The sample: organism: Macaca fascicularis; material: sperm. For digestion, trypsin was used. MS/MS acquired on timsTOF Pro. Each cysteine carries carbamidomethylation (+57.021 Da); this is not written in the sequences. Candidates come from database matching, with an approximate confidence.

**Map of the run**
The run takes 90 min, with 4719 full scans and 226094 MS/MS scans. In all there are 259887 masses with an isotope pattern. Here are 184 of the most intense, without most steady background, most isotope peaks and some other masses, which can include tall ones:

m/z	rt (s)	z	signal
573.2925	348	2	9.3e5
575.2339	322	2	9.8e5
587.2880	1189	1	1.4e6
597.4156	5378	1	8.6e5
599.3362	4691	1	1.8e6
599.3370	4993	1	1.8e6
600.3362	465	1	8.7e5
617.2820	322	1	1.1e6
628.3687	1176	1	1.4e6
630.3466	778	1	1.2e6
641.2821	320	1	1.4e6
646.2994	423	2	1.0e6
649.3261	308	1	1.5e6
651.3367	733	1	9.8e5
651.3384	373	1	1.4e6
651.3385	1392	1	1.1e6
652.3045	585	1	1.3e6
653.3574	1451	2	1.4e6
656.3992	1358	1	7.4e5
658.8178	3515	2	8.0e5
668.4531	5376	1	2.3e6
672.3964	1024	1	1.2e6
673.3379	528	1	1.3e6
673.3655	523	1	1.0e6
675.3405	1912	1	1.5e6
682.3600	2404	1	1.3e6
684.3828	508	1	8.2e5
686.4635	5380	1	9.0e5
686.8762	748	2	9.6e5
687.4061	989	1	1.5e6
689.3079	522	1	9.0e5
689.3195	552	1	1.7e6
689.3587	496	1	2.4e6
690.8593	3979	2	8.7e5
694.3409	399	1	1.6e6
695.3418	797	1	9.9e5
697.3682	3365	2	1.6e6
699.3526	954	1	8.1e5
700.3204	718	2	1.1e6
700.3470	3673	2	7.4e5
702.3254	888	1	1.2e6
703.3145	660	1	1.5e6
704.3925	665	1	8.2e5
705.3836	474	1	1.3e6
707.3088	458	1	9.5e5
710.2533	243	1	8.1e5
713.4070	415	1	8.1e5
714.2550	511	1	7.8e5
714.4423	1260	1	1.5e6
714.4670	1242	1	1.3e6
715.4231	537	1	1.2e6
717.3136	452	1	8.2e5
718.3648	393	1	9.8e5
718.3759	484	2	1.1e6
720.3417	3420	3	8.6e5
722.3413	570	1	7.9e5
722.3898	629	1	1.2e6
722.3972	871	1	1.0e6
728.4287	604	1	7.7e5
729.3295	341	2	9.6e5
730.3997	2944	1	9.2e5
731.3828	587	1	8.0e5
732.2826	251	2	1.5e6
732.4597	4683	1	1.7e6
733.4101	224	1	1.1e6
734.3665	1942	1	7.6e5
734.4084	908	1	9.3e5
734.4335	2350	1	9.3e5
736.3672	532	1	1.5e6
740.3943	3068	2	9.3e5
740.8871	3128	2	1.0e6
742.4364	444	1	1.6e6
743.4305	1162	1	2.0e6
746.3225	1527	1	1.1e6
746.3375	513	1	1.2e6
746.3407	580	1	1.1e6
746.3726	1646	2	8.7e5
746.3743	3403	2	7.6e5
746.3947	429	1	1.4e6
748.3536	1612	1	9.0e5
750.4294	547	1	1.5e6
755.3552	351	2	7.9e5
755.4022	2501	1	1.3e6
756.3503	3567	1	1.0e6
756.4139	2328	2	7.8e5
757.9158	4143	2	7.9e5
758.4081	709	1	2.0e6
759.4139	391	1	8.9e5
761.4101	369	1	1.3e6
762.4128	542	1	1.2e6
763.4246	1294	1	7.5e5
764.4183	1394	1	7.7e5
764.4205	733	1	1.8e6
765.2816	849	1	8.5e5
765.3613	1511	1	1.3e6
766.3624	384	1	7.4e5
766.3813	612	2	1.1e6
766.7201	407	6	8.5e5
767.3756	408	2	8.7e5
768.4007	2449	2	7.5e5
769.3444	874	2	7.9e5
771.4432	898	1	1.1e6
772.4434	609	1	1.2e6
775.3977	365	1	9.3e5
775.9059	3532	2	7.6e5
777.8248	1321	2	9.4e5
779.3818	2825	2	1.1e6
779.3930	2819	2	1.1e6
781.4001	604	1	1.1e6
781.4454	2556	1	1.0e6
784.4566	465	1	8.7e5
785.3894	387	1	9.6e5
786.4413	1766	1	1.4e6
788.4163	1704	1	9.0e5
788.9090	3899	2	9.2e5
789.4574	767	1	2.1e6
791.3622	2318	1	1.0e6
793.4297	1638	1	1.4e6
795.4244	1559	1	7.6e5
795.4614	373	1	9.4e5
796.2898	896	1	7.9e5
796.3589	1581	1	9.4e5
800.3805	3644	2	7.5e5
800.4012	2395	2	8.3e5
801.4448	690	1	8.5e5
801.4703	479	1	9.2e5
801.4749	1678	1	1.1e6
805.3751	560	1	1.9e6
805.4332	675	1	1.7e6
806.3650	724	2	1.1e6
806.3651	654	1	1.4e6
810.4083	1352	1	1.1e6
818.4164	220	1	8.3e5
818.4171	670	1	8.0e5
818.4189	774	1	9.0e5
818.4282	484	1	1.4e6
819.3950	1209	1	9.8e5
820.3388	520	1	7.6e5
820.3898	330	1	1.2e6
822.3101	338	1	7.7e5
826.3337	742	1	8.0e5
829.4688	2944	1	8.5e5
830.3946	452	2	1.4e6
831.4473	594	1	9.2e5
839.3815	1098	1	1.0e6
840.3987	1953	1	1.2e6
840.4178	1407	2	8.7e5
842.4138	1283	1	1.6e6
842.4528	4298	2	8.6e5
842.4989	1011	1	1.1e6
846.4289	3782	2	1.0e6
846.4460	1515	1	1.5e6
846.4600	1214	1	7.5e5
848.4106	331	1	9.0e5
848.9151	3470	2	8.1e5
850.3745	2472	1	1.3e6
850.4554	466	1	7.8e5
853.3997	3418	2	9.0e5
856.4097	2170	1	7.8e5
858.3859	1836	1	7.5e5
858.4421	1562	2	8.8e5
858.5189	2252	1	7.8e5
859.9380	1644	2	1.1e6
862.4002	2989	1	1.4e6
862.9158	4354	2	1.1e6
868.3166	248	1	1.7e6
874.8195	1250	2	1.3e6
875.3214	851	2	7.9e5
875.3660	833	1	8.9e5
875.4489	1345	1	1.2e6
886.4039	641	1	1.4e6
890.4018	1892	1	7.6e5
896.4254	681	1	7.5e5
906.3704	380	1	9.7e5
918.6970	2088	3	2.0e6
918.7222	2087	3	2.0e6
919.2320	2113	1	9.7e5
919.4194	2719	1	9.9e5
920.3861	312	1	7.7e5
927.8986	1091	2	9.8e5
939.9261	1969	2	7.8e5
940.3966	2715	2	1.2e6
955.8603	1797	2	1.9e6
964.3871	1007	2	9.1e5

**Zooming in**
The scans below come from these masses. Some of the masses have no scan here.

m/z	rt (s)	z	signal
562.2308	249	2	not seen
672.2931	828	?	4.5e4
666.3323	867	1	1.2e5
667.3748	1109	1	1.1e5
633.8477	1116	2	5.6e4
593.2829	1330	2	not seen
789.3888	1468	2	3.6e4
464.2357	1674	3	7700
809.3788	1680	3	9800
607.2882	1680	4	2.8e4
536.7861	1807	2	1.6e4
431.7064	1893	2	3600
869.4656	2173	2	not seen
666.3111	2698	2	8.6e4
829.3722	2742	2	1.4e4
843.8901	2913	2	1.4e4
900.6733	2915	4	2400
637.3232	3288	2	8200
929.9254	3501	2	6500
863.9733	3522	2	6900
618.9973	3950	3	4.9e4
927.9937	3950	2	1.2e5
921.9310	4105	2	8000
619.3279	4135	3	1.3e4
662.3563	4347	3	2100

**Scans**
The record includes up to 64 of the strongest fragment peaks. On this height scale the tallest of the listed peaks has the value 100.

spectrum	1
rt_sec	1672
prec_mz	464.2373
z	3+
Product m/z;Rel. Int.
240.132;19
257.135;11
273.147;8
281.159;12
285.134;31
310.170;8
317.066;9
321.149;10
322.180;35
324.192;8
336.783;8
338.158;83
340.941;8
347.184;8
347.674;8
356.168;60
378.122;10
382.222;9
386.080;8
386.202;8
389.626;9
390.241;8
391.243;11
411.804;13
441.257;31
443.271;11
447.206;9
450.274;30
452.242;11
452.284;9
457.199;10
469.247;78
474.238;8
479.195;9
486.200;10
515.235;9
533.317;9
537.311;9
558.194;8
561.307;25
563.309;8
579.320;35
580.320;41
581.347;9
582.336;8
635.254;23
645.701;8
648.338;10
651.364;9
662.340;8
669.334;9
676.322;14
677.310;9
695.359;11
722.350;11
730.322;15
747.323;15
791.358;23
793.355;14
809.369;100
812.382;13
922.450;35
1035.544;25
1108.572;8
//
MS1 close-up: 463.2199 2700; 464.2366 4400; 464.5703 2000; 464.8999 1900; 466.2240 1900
Peak identities: a2 (257.14); y4-H2O^2 (281.16); b2 (285.13); y2 (322.18); b3-H2O (338.16); y5^2 (347.67); b3 (356.17); a4 (441.26); y3 (450.27); b4 (469.25); y4-H2O (561.31); y4 (579.32); b5 (582.34); y5-H2O (676.32); y5-NH3 (677.31); y6-H2O (791.36); y6 (809.37); b7 (812.38); y7 (922.45); y8 (1035.54)
Proposed peptide: HFALIDDEKFR
Estimated confidence: 99%

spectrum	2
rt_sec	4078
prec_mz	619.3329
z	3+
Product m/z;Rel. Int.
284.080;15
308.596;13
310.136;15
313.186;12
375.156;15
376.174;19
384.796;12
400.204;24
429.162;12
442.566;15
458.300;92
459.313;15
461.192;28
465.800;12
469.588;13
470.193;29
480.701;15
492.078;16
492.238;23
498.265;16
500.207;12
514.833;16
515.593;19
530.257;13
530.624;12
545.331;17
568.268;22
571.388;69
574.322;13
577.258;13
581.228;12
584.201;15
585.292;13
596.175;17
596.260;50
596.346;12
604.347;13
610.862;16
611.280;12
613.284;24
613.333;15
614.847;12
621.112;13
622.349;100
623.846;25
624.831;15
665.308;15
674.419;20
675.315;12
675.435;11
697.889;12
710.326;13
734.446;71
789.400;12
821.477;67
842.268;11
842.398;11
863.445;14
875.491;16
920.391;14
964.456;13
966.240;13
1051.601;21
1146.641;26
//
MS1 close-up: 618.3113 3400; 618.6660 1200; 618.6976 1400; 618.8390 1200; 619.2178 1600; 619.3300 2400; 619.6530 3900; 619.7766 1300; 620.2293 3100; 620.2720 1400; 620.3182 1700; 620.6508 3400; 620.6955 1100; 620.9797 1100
Peak identities: internal PPD (310.14); b5 (429.16); y4 (458.30); b6 (500.21); y5 (571.39); a7 (585.29); b7-NH3 (596.26); b7 (613.28); parent-H2O^3 (613.33); y11^2 (622.35); b8 (710.33); y6 (734.45); y7 (821.48); y10 (1146.64)
Proposed peptide: AANN(deam)GALPPDLSYIVLAR
Estimated confidence: 70%
Not ruled out: AAN(deam)NGALPPDLSYIVLAR, 15%
The site of the modification is ambiguous.

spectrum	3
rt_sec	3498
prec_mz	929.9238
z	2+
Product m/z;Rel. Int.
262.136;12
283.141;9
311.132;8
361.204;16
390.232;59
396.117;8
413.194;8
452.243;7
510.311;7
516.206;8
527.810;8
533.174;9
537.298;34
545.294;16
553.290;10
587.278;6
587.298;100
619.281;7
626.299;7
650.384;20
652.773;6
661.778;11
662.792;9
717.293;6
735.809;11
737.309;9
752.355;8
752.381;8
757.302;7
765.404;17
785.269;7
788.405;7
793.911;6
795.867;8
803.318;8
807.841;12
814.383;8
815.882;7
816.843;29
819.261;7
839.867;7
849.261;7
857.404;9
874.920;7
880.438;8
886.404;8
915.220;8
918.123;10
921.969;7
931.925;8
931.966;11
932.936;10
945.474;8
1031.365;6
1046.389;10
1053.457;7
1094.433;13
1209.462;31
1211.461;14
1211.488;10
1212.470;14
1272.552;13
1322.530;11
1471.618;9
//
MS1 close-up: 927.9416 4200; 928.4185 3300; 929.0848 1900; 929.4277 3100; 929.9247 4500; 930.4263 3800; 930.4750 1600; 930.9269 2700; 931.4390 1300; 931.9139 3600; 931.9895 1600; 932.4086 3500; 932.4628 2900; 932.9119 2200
Peak identities: y2 (262.14); y3 (361.20); b3 (390.23); b4 (537.30); y5 (587.30); b5 (650.38); y11-H2O^2 (652.77); y11^2 (661.78); b6 (765.40); y13-H2O^2 (807.84); y13^2 (816.84); b7 (880.44); y9 (1094.43); y10 (1209.46); b10 (1272.55); y11 (1322.53)
Proposed peptide: LIYFIDDM(ox)NMPEVDK
Estimated confidence: 60%
Not ruled out: LIYFIDDMNM(ox)PEVDK, 40%
The site of the modification is ambiguous.

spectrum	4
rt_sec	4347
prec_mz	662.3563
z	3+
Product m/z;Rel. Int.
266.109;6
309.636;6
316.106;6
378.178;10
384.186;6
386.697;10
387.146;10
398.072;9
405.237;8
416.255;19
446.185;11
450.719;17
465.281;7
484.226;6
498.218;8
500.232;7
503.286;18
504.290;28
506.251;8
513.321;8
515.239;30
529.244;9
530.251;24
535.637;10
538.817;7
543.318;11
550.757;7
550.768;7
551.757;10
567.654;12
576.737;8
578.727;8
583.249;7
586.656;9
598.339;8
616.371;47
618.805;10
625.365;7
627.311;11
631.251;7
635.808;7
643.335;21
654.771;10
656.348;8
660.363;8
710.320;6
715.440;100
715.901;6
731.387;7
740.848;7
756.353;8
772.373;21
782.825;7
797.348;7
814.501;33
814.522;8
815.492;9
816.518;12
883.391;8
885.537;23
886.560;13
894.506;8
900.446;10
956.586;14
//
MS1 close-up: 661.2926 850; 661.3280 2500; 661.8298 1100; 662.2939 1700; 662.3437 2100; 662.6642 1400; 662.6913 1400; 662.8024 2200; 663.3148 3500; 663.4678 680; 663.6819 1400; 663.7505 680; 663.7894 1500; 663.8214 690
Peak identities: b6-NH3^2 (378.18); b3-NH3 (384.19); b6^2 (386.70); internal EQE (387.15); y3 (416.26); b7^2 (450.72); internal EIEQ (500.23); y4 (503.29); b8^2 (515.24); b4 (530.25); y10^2 (543.32); b9^2 (550.77); y11-H2O^2 (598.34); y5 (616.37); b11-NH3^2 (627.31); b11^2 (635.81); b5 (643.34); parent-H2O^3 (656.35); y6 (715.44); b6 (772.37); y7 (814.52); b7-NH3 (883.39); y8 (885.54); b7 (900.45); y9 (956.59)
Proposed peptide: (carb)-TQKEIEQEAAVVLSQLR
Estimated confidence: 65%
Not ruled out: TQK(carb)EIEQEAAVVLSQLR, 20%
The site of the modification is ambiguous.

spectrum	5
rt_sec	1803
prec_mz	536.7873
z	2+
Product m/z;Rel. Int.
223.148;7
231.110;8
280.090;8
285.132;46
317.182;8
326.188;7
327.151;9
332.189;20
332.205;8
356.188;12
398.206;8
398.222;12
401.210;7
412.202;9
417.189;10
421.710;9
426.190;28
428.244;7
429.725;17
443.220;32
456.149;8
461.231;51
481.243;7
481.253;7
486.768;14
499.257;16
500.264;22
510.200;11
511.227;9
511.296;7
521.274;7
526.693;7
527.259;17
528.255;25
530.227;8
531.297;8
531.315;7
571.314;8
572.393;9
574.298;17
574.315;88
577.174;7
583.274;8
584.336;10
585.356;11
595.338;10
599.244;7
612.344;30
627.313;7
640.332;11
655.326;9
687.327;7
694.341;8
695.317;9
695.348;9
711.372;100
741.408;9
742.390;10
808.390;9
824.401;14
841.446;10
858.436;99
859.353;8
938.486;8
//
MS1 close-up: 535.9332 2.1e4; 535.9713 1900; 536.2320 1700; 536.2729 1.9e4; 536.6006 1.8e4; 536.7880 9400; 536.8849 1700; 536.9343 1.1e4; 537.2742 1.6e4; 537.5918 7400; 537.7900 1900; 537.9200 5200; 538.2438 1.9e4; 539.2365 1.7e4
Peak identities: internal FH (285.13); y3 (332.19); y6^2 (356.19); y7^2 (429.73); y4-H2O (443.22); y4 (461.23); b4-H2O (481.25); b4 (499.26); internal LFHI (511.30); internal FHIE (527.26); y5 (574.32); b5 (612.34); y6-NH3 (694.34); y6 (711.37); y7 (858.44)
Proposed peptide: TLFHIEQGK
Estimated confidence: 99%

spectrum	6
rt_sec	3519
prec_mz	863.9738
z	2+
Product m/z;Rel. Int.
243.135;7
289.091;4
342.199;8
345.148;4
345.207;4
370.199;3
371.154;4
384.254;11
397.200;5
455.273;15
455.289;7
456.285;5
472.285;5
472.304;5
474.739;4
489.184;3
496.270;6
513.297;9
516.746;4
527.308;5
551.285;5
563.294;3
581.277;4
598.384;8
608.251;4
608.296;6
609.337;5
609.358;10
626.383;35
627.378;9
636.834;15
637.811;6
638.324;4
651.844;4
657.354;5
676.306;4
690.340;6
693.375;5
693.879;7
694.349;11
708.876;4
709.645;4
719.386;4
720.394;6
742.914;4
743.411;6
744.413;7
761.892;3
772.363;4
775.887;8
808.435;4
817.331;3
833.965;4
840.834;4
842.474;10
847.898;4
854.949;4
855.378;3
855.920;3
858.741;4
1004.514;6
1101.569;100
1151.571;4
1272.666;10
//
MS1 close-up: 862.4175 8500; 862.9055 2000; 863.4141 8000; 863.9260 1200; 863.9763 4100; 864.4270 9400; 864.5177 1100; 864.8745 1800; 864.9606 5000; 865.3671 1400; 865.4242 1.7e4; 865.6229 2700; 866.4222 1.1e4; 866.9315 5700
Peak identities: b2 (243.14); b3 (342.20); internal VIK(carb) (384.25); b4 (455.29); b9-NH3^2 (496.27); internal EVIK(carb) (513.30); y11^2 (551.29); y5 (563.29); a5 (598.38); b5-NH3 (609.36); b5 (626.38); y12^2 (636.83); y13^2 (693.38); y13^2 M+1 (693.88); y7 (719.39); y14^2 (742.91); y14^2 M+1 (743.41); y10 (1004.51); y11 (1101.57); y12 (1272.67)
Proposed peptide: IEVIK(carb)PGDLGVDLTSK
Estimated confidence: 40%

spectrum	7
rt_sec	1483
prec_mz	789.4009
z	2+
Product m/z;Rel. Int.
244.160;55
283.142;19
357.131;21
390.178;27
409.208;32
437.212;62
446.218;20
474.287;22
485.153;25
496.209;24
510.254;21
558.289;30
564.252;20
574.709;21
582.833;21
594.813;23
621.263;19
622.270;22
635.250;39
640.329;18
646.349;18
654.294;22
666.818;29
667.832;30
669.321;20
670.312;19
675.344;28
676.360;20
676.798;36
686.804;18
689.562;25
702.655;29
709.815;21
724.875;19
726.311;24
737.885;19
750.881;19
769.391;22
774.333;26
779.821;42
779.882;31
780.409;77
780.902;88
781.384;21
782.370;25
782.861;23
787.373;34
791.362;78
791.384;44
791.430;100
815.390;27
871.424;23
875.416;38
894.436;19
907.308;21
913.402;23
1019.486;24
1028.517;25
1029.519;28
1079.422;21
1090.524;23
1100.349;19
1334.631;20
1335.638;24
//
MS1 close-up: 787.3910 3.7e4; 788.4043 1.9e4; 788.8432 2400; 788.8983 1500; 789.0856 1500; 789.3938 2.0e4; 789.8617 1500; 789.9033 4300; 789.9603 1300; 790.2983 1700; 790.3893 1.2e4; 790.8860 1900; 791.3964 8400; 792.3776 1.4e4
Peak identities: none made
Proposed peptide: none found

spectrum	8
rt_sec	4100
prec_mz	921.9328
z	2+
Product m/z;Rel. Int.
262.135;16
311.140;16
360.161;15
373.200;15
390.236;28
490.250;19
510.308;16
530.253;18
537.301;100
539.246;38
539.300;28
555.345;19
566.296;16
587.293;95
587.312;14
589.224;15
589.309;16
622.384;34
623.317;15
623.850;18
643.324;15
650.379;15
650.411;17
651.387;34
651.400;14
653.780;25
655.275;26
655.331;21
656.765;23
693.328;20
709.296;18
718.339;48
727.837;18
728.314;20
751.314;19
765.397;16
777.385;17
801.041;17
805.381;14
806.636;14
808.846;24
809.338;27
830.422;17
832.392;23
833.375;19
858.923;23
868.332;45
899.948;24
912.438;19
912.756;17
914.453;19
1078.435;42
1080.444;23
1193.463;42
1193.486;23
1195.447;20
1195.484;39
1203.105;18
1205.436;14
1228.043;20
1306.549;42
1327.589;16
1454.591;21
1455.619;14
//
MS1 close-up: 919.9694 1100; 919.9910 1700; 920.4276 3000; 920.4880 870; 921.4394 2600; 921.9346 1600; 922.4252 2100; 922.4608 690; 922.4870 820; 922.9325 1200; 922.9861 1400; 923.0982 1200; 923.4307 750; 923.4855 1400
Peak identities: y2 (262.14); b3 (390.24); y4 (490.25); b4 (537.30); internal YFID (539.25); y5 (587.31); b5 (650.38); y11^2 (653.78); y6 (718.34); b6 (765.40); y13^2 (808.85); y7 (832.39); y9 (1078.44); y10 (1193.49); y11 (1306.55)
Proposed peptide: LIYFIDDMNMPEVDK
Estimated confidence: 99%

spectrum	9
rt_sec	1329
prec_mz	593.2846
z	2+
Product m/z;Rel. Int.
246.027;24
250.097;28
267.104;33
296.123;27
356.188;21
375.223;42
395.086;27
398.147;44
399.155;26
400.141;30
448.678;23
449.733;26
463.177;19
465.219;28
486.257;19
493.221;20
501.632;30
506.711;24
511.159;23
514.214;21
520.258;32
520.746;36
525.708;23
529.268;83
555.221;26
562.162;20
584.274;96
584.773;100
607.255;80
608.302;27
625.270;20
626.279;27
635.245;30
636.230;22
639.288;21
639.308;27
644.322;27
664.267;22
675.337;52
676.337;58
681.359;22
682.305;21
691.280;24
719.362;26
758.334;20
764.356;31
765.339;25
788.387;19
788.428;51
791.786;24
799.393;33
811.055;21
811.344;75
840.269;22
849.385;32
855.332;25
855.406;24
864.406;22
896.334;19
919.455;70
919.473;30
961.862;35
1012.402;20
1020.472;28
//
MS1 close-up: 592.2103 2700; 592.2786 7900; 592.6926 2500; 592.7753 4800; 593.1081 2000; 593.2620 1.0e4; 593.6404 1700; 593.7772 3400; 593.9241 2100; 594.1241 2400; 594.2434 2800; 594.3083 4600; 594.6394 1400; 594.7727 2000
Peak identities: b2 (267.10); y3 (375.22); b3 (398.15); b4-H2O (493.22); y8-NH3^2 (520.26); parent-H2O^2 (584.27); parent-NH3^2 (584.77); b5-H2O (607.26); b5 (625.27); y5 (675.34); y6 (788.43); b6 (811.34); y7 (919.47)
Proposed peptide: EHMINWVEK
Estimated confidence: 95%

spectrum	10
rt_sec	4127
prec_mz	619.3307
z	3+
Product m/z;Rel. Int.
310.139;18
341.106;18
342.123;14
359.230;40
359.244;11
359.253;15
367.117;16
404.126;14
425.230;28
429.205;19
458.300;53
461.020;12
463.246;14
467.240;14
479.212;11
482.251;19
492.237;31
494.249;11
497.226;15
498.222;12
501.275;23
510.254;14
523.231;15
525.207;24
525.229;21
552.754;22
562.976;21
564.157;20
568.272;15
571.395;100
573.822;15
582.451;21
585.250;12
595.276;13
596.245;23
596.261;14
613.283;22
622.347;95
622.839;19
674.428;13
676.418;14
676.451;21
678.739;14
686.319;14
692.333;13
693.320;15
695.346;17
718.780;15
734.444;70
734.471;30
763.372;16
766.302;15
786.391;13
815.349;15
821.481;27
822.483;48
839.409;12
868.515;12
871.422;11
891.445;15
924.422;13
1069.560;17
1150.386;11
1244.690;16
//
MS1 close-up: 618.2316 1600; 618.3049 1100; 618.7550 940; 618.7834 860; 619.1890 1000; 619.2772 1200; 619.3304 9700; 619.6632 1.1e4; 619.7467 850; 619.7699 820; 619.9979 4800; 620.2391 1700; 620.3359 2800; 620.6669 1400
Peak identities: y3 (359.24); y4 (458.30); internal SYIV (463.25); y5 (571.40); y10^2 (573.82); b7-H2O (595.28); b7-NH3 (596.26); b7 (613.28); y11^2 (622.35); b8-H2O (692.33); b8-NH3 (693.32); y6 (734.44); y7 (821.48)
Proposed peptide: AANN(deam)GALPPDLSYIVLAR
Estimated confidence: 75%
Not ruled out: AAN(deam)NGALPPDLSYIVLAR, 15%
The site of the modification is ambiguous.

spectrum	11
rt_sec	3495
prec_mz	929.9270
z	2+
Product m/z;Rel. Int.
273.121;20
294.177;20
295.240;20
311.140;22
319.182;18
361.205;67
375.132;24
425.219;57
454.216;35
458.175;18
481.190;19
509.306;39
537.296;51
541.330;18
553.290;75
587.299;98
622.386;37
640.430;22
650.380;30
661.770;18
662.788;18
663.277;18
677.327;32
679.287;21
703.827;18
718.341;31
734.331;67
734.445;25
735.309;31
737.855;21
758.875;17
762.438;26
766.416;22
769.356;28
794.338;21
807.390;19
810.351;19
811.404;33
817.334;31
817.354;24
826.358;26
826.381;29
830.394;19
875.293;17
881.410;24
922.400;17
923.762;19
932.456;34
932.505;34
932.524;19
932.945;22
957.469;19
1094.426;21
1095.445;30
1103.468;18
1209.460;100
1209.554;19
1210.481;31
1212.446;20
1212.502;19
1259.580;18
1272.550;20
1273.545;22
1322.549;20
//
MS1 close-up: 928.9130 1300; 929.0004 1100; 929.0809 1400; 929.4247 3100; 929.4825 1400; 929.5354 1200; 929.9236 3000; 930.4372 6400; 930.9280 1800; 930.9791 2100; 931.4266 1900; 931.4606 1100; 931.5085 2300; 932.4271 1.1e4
Relative to scan 8, the neutral mass is about 15.99 Da heavier. The peaks in common include that scan's b4, b5, y5 and y6. Shifted by that mass, divided by the ion's charge: scan 8's y9 to 1094.43, y10 to 1209.46, y11 to 1322.55, y11^2 to 661.77.
Peak identities: y3 (361.21); a4 (509.31); b4 (537.30); y5 (587.30); a5 (622.39); b5 (650.38); y11^2 (661.77); y6 (718.34); y12^2 (735.31); y9 (1094.43); y10 (1209.46); b10 (1272.55); b10 M+1 (1273.55); y11 (1322.55)
Proposed peptide: LIYFIDDM(ox)NMPEVDK
Estimated confidence: 65%
Not ruled out: LIYFIDDMNM(ox)PEVDK, 20%
The site of the modification is ambiguous.

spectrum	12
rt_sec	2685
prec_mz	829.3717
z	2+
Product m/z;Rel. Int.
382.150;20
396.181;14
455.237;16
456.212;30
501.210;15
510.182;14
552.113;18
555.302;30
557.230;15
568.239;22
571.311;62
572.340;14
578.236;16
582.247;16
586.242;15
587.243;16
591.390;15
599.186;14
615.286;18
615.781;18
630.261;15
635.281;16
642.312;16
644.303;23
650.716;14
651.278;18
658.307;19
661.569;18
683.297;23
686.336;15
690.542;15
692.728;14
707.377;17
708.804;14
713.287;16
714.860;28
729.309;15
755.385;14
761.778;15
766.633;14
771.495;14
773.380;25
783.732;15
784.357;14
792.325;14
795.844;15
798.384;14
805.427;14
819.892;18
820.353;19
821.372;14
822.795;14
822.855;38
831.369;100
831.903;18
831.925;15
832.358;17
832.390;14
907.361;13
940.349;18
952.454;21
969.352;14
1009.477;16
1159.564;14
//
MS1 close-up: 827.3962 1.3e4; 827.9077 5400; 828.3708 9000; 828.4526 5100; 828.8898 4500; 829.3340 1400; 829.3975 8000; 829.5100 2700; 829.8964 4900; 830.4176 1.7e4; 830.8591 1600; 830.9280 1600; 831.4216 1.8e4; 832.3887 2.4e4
Peak identities: y5 (571.31); b5 (578.24); y13^2 (729.31); y7 (805.43); parent-H2O^2 (820.35); b9 (940.35); y8 (952.45); y9 (1009.48)
Proposed peptide: LSDDFAGM(ox)SFPEVAR
Estimated confidence: 90%

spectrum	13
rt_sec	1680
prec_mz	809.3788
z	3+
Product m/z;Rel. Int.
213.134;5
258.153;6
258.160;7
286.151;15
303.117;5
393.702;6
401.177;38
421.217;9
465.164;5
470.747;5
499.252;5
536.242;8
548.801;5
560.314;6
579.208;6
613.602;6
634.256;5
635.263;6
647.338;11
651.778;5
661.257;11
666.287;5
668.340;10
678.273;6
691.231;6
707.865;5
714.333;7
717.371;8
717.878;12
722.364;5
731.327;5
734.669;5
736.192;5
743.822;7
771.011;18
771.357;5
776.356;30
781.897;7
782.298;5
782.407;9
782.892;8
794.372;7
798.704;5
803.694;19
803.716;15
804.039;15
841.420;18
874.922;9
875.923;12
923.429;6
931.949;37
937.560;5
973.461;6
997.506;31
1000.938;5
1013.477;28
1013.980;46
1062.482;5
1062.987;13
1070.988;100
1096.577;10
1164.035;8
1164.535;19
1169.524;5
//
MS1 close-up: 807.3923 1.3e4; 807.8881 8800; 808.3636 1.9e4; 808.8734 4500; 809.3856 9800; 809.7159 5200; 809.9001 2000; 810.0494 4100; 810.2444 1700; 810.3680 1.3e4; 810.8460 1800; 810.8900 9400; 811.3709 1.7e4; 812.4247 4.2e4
Peak identities: y2-H2O (258.15); a2 (258.16); b2 (286.15); b3 (401.18); y8^2 (421.22); y9^2 (470.75); y10^2 (499.25); y11^2 (548.80); y5 (560.31); y6 (647.34); b5-NH3 (661.26); b5 (678.27); y20^3 (714.33); y14^2 (717.37); y14^2 M+1 (717.88); b13^2 (743.82); y21^3 (776.36); y15^2 (781.90); parent-NH3^3 (803.72); y8 (841.42); y17^2 (874.92); y18-NH3^2 (923.43); y18^2 (931.95); y10 (997.51); y19^2 (1013.48); y19^2 M+1 (1013.98); y20-NH3^2 (1062.48); y20-NH3^2 M+1 (1062.99); y20^2 (1070.99); y11 (1096.58); y21^2 (1164.04); y21^2 M+1 (1164.54)
Proposed peptide: VWDYNEGEVTHVGVGHSGNITR
Estimated confidence: 99%

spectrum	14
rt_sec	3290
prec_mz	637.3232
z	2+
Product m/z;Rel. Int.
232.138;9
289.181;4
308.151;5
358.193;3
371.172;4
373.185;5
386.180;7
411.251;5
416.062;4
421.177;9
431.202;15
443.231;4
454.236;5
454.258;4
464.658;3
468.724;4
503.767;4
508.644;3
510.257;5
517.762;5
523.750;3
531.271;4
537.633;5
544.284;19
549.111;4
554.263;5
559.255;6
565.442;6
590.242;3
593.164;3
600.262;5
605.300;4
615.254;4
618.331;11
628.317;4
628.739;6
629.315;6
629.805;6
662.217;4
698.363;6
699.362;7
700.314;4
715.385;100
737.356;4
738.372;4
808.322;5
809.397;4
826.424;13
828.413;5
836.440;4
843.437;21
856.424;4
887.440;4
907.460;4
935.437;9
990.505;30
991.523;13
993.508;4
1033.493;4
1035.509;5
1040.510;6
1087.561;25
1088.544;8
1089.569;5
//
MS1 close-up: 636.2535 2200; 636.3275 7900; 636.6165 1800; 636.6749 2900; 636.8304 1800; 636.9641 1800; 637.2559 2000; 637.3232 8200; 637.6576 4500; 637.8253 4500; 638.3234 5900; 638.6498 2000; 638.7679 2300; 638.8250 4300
Peak identities: y2 (232.14); y6^2 (358.19); internal PCL (371.17); internal PFQ (373.19); b3 (431.20); y9^2 (544.28); b4 (559.26); y5 (618.33); parent-H2O^2 (628.32); y6-NH3 (698.36); y6 (715.39); y7-NH3 (826.42); y7 (843.44); y8 (990.51); y9 (1087.56)
Proposed peptide: WPFQPCLIGR
Estimated confidence: 99%

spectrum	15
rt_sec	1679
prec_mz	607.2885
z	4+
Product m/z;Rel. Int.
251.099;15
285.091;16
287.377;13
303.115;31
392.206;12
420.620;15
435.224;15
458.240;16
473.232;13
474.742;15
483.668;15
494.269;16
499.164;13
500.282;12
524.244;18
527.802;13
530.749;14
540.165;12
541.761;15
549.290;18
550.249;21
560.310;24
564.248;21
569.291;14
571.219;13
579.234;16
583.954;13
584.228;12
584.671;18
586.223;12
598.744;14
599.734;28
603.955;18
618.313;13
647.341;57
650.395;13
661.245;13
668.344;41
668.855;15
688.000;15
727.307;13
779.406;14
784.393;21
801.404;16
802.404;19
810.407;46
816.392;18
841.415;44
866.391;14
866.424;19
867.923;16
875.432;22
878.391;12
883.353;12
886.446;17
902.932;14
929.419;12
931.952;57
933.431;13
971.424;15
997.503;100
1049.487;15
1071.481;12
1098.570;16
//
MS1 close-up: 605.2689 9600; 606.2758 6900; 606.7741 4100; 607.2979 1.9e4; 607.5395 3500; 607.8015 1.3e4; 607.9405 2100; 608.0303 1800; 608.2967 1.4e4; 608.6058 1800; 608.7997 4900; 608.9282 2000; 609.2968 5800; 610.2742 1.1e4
The same neutral mass as scan 13, in a different charge state and at about the same time. The peaks in common include that scan's y5, y6, y8, y10 and y18^2.
Peak identities: y5 (560.31); b4 (564.25); y6 (647.34); b5-NH3 (661.25); y7 (784.39); y16-H2O^2 (801.40); y16^2 (810.41); y8 (841.42); y17-NH3^2 (866.42); y18^2 (931.95); y10 (997.50)
Proposed peptide: VWDYNEGEVTHVGVGHSGNITR
Estimated confidence: 90%

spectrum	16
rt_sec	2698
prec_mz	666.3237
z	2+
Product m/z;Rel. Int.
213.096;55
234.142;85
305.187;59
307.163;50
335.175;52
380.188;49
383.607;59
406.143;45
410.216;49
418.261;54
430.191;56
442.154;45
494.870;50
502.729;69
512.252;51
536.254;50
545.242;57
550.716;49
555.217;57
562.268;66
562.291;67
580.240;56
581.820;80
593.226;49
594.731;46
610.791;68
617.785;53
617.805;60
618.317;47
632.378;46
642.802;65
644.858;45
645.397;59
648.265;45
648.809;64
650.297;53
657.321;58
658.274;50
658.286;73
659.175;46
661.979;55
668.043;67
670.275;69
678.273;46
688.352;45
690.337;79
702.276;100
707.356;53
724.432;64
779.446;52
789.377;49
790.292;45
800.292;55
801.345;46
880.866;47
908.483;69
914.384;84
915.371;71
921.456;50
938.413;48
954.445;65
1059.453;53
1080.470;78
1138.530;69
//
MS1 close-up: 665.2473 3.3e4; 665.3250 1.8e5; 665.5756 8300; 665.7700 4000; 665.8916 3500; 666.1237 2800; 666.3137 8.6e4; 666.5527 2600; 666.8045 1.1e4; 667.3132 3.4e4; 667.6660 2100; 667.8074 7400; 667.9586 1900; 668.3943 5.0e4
Peak identities: none made
Proposed peptide: unidentified

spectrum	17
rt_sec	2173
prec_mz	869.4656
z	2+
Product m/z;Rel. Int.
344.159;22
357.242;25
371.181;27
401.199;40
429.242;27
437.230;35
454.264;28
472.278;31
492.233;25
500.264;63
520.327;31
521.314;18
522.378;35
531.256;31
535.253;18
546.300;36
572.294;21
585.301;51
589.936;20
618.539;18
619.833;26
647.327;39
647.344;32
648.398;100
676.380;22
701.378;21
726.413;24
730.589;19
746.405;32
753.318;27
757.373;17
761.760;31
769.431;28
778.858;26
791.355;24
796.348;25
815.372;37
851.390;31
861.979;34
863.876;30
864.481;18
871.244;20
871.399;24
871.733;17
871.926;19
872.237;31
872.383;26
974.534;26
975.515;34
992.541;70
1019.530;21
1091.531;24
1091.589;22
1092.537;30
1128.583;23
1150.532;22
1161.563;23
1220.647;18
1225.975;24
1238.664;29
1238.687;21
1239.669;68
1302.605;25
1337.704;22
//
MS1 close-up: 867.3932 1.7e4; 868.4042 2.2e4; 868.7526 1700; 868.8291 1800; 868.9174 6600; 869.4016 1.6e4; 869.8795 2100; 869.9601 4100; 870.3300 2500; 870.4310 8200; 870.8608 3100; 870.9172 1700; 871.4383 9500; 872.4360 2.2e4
Peak identities: b4 (401.20); internal DKPI (454.26); a5 (472.28); b5 (500.26); y9^2 (546.30); y10^2 (619.83); b6 (647.34); y5 (648.40); b7 (746.41); y13^2 (769.43); y7 (864.48); y8-H2O (974.53); b9 (975.52); y8 (992.54); y9 (1091.59); y10-H2O (1220.65); y10 (1238.69)
Proposed peptide: AESLVFVQTDKPIYK
Estimated confidence: 99%

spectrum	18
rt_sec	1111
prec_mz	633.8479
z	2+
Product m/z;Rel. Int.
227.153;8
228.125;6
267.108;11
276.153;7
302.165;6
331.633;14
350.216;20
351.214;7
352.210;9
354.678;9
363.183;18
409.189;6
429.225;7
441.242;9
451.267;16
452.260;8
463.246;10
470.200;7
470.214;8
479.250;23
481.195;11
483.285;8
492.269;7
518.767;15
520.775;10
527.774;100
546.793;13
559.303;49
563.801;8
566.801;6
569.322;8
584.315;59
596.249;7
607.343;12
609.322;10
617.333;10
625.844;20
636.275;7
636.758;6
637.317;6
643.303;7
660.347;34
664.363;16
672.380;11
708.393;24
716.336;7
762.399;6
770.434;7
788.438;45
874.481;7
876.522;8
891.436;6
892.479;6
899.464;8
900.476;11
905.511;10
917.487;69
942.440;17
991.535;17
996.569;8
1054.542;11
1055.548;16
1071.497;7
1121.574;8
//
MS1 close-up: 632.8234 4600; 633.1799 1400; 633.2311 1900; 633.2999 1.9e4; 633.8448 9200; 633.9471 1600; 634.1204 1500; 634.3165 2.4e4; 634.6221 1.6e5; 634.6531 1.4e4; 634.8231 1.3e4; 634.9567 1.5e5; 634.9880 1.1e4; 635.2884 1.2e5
Peak identities: internal HE (267.11); y2 (276.15); b3 (350.22); y3 (363.18); b4 (479.25); y9-H2O^2 (518.77); y9^2 (527.77); y5 (559.30); y10^2 (584.32); b5 (607.34); y6 (660.35); b6 (708.39); y7-H2O (770.43); y7 (788.44); y8-H2O (899.46); y8 (917.49); b9 (991.54); y9 (1054.54)
Proposed peptide: VLHEKTPVSEK
Estimated confidence: 99%

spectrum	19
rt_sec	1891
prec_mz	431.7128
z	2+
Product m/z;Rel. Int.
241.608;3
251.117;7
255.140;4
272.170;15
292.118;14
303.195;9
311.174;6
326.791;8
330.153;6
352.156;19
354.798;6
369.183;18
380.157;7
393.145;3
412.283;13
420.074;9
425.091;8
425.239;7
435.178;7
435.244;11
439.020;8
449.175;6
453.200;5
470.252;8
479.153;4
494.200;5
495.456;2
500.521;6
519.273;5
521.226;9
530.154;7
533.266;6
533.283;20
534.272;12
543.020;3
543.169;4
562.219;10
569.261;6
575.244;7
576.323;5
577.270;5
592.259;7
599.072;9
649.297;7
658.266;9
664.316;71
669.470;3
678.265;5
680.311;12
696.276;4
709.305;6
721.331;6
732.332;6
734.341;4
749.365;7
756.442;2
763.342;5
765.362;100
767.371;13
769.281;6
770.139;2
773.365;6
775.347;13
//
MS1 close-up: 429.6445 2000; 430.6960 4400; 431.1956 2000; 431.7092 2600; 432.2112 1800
Peak identities: y2 (272.17); b3 (330.15); y3-NH3 (369.18); y4 (533.28); y5 (664.32); y6 (765.36)
Proposed peptide: PTMFNPR
Estimated confidence: 90%

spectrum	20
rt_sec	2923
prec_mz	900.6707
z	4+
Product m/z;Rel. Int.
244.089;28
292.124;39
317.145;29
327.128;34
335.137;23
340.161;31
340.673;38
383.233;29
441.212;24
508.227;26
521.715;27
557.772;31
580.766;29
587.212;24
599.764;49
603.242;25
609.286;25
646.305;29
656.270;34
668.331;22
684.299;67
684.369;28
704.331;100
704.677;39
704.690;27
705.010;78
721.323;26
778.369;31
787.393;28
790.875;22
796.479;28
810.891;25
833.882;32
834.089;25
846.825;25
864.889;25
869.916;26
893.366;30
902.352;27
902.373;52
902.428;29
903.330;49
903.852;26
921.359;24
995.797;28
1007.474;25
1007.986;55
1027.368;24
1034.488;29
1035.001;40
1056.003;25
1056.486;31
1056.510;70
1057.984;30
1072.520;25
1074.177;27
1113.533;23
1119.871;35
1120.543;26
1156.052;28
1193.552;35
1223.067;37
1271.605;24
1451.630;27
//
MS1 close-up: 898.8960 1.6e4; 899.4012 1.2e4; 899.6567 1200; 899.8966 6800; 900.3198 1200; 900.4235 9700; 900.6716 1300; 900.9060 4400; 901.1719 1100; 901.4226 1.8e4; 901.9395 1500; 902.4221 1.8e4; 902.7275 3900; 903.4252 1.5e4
Peak identities: b2 (244.09); a3 (317.15); b3-H2O (327.13); y17^2 (1007.47); y18^2 (1056.00)
Proposed peptide: NETLGGTCLNVGCIPSKALLNNSHYYHMAHGK(carb)
Estimated confidence: 15%
Not ruled out: NETLGGTCLNVGCIPSK(carb)ALLNNSHYYHMAHGK, 10%
The site of the modification is ambiguous.

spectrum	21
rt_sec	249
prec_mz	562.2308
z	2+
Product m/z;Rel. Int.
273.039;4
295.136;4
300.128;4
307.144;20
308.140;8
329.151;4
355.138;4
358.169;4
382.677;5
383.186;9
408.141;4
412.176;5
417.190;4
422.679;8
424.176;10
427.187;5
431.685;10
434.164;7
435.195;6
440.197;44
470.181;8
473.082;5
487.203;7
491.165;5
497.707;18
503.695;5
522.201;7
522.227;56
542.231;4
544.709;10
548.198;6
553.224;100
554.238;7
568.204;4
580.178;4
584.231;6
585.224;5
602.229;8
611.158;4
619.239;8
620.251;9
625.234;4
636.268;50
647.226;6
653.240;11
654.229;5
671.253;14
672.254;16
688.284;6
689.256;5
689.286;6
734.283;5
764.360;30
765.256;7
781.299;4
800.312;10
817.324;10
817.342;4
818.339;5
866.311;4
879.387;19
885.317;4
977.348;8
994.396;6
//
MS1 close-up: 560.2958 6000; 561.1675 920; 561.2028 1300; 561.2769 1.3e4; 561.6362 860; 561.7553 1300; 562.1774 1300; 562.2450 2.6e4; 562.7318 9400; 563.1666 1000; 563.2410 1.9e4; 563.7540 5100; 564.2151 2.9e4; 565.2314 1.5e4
Peak identities: internal DKN (358.17); y7-NH3^2 (431.69); y3 (435.20); y7^2 (440.20); b4-H2O (470.18); y8^2 (497.71); y4 (522.23); parent-H2O^2 (553.22); b5 (602.23); y5-NH3 (619.24); y5 (636.27); b6-H2O (671.25); y6 (764.36); b7 (817.32); y7 (879.39); b8 (977.35)
Proposed peptide: EDDKNSQCK
Estimated confidence: 99%

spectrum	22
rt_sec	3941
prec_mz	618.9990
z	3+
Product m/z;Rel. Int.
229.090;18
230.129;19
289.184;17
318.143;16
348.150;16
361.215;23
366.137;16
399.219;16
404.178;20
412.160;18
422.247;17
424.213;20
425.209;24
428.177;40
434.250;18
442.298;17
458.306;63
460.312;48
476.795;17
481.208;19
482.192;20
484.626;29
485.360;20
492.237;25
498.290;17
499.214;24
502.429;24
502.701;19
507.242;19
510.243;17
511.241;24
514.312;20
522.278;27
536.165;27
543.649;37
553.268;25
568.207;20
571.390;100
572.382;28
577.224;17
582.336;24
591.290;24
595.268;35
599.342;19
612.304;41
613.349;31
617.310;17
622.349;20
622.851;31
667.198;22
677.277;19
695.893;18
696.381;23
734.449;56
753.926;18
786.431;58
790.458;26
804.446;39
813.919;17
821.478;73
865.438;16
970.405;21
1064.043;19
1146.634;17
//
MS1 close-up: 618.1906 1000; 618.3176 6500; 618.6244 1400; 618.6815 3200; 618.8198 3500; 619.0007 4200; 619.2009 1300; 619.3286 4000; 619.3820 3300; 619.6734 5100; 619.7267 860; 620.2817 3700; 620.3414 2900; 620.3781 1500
Peak identities: y4 (458.31); b6-H2O (481.21); b6-NH3 (482.19); y5 (571.39); b7 (612.30); y11-H2O^2 (613.35); y11^2 (622.35); y6 (734.45); y7-NH3 (804.45); y7 (821.48); y10 (1146.63)
Proposed peptide: AANNGALPPDLSYIVLAR
Estimated confidence: 90%

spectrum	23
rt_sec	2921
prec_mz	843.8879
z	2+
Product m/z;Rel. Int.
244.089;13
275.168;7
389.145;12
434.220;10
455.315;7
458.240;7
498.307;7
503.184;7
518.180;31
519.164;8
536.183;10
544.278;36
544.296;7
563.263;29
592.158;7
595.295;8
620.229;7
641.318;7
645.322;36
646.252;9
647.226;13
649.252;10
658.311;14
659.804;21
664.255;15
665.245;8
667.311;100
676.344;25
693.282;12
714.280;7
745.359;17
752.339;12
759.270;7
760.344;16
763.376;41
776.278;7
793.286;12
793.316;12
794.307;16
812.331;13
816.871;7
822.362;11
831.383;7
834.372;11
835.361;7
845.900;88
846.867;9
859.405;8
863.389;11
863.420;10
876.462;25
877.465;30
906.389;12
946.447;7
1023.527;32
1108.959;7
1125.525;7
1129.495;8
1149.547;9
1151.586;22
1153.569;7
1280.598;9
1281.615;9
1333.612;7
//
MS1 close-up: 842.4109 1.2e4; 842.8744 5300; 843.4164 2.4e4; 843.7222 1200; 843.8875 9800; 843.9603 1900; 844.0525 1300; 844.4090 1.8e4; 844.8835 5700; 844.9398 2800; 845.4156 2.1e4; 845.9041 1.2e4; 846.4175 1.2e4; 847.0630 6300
Peak identities: b2 (244.09); b3-H2O (389.15); y4 (434.22); b4-H2O (518.18); b4-NH3 (519.16); y5 (563.26); b5-NH3 (647.23); b5 (664.26); y6 (676.34); y7-H2O (745.36); y7 (763.38); b6-H2O (793.32); y8 (876.46); b7-H2O (906.39); y9 (1023.53); y10 (1151.59)
Proposed peptide: ENYEQFLSLEEGTK
Estimated confidence: 99%

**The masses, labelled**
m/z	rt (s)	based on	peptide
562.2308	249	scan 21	EDDKNSQCK
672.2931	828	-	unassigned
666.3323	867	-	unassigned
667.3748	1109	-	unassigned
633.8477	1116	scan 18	VLHEKTPVSEK
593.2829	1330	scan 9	EHMINWVEK
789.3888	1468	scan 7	unassigned
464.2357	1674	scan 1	HFALIDDEKFR
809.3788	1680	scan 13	VWDYNEGEVTHVGVGHSGNITR
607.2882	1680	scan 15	VWDYNEGEVTHVGVGHSGNITR
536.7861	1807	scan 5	TLFHIEQGK
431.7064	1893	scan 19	PTMFNPR
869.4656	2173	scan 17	AESLVFVQTDKPIYK
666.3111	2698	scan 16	unassigned
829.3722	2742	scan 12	LSDDFAGM(ox)SFPEVAR
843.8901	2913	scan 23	ENYEQFLSLEEGTK
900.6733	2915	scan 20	NETLGGTCLNVGCIPSKALLNNSHYYHMAHGK(carb) (only a guess)
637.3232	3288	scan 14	WPFQPCLIGR
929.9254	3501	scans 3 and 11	LIYFIDDM(ox)NMPEVDK (site uncertain)
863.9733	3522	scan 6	IEVIK(carb)PGDLGVDLTSK (only a guess)
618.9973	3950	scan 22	AANNGALPPDLSYIVLAR
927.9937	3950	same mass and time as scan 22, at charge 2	AANNGALPPDLSYIVLAR
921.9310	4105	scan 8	LIYFIDDMNMPEVDK
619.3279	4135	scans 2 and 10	AANN(deam)GALPPDLSYIVLAR (site uncertain)
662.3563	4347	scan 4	(carb)-TQKEIEQEAAVVLSQLR (site uncertain)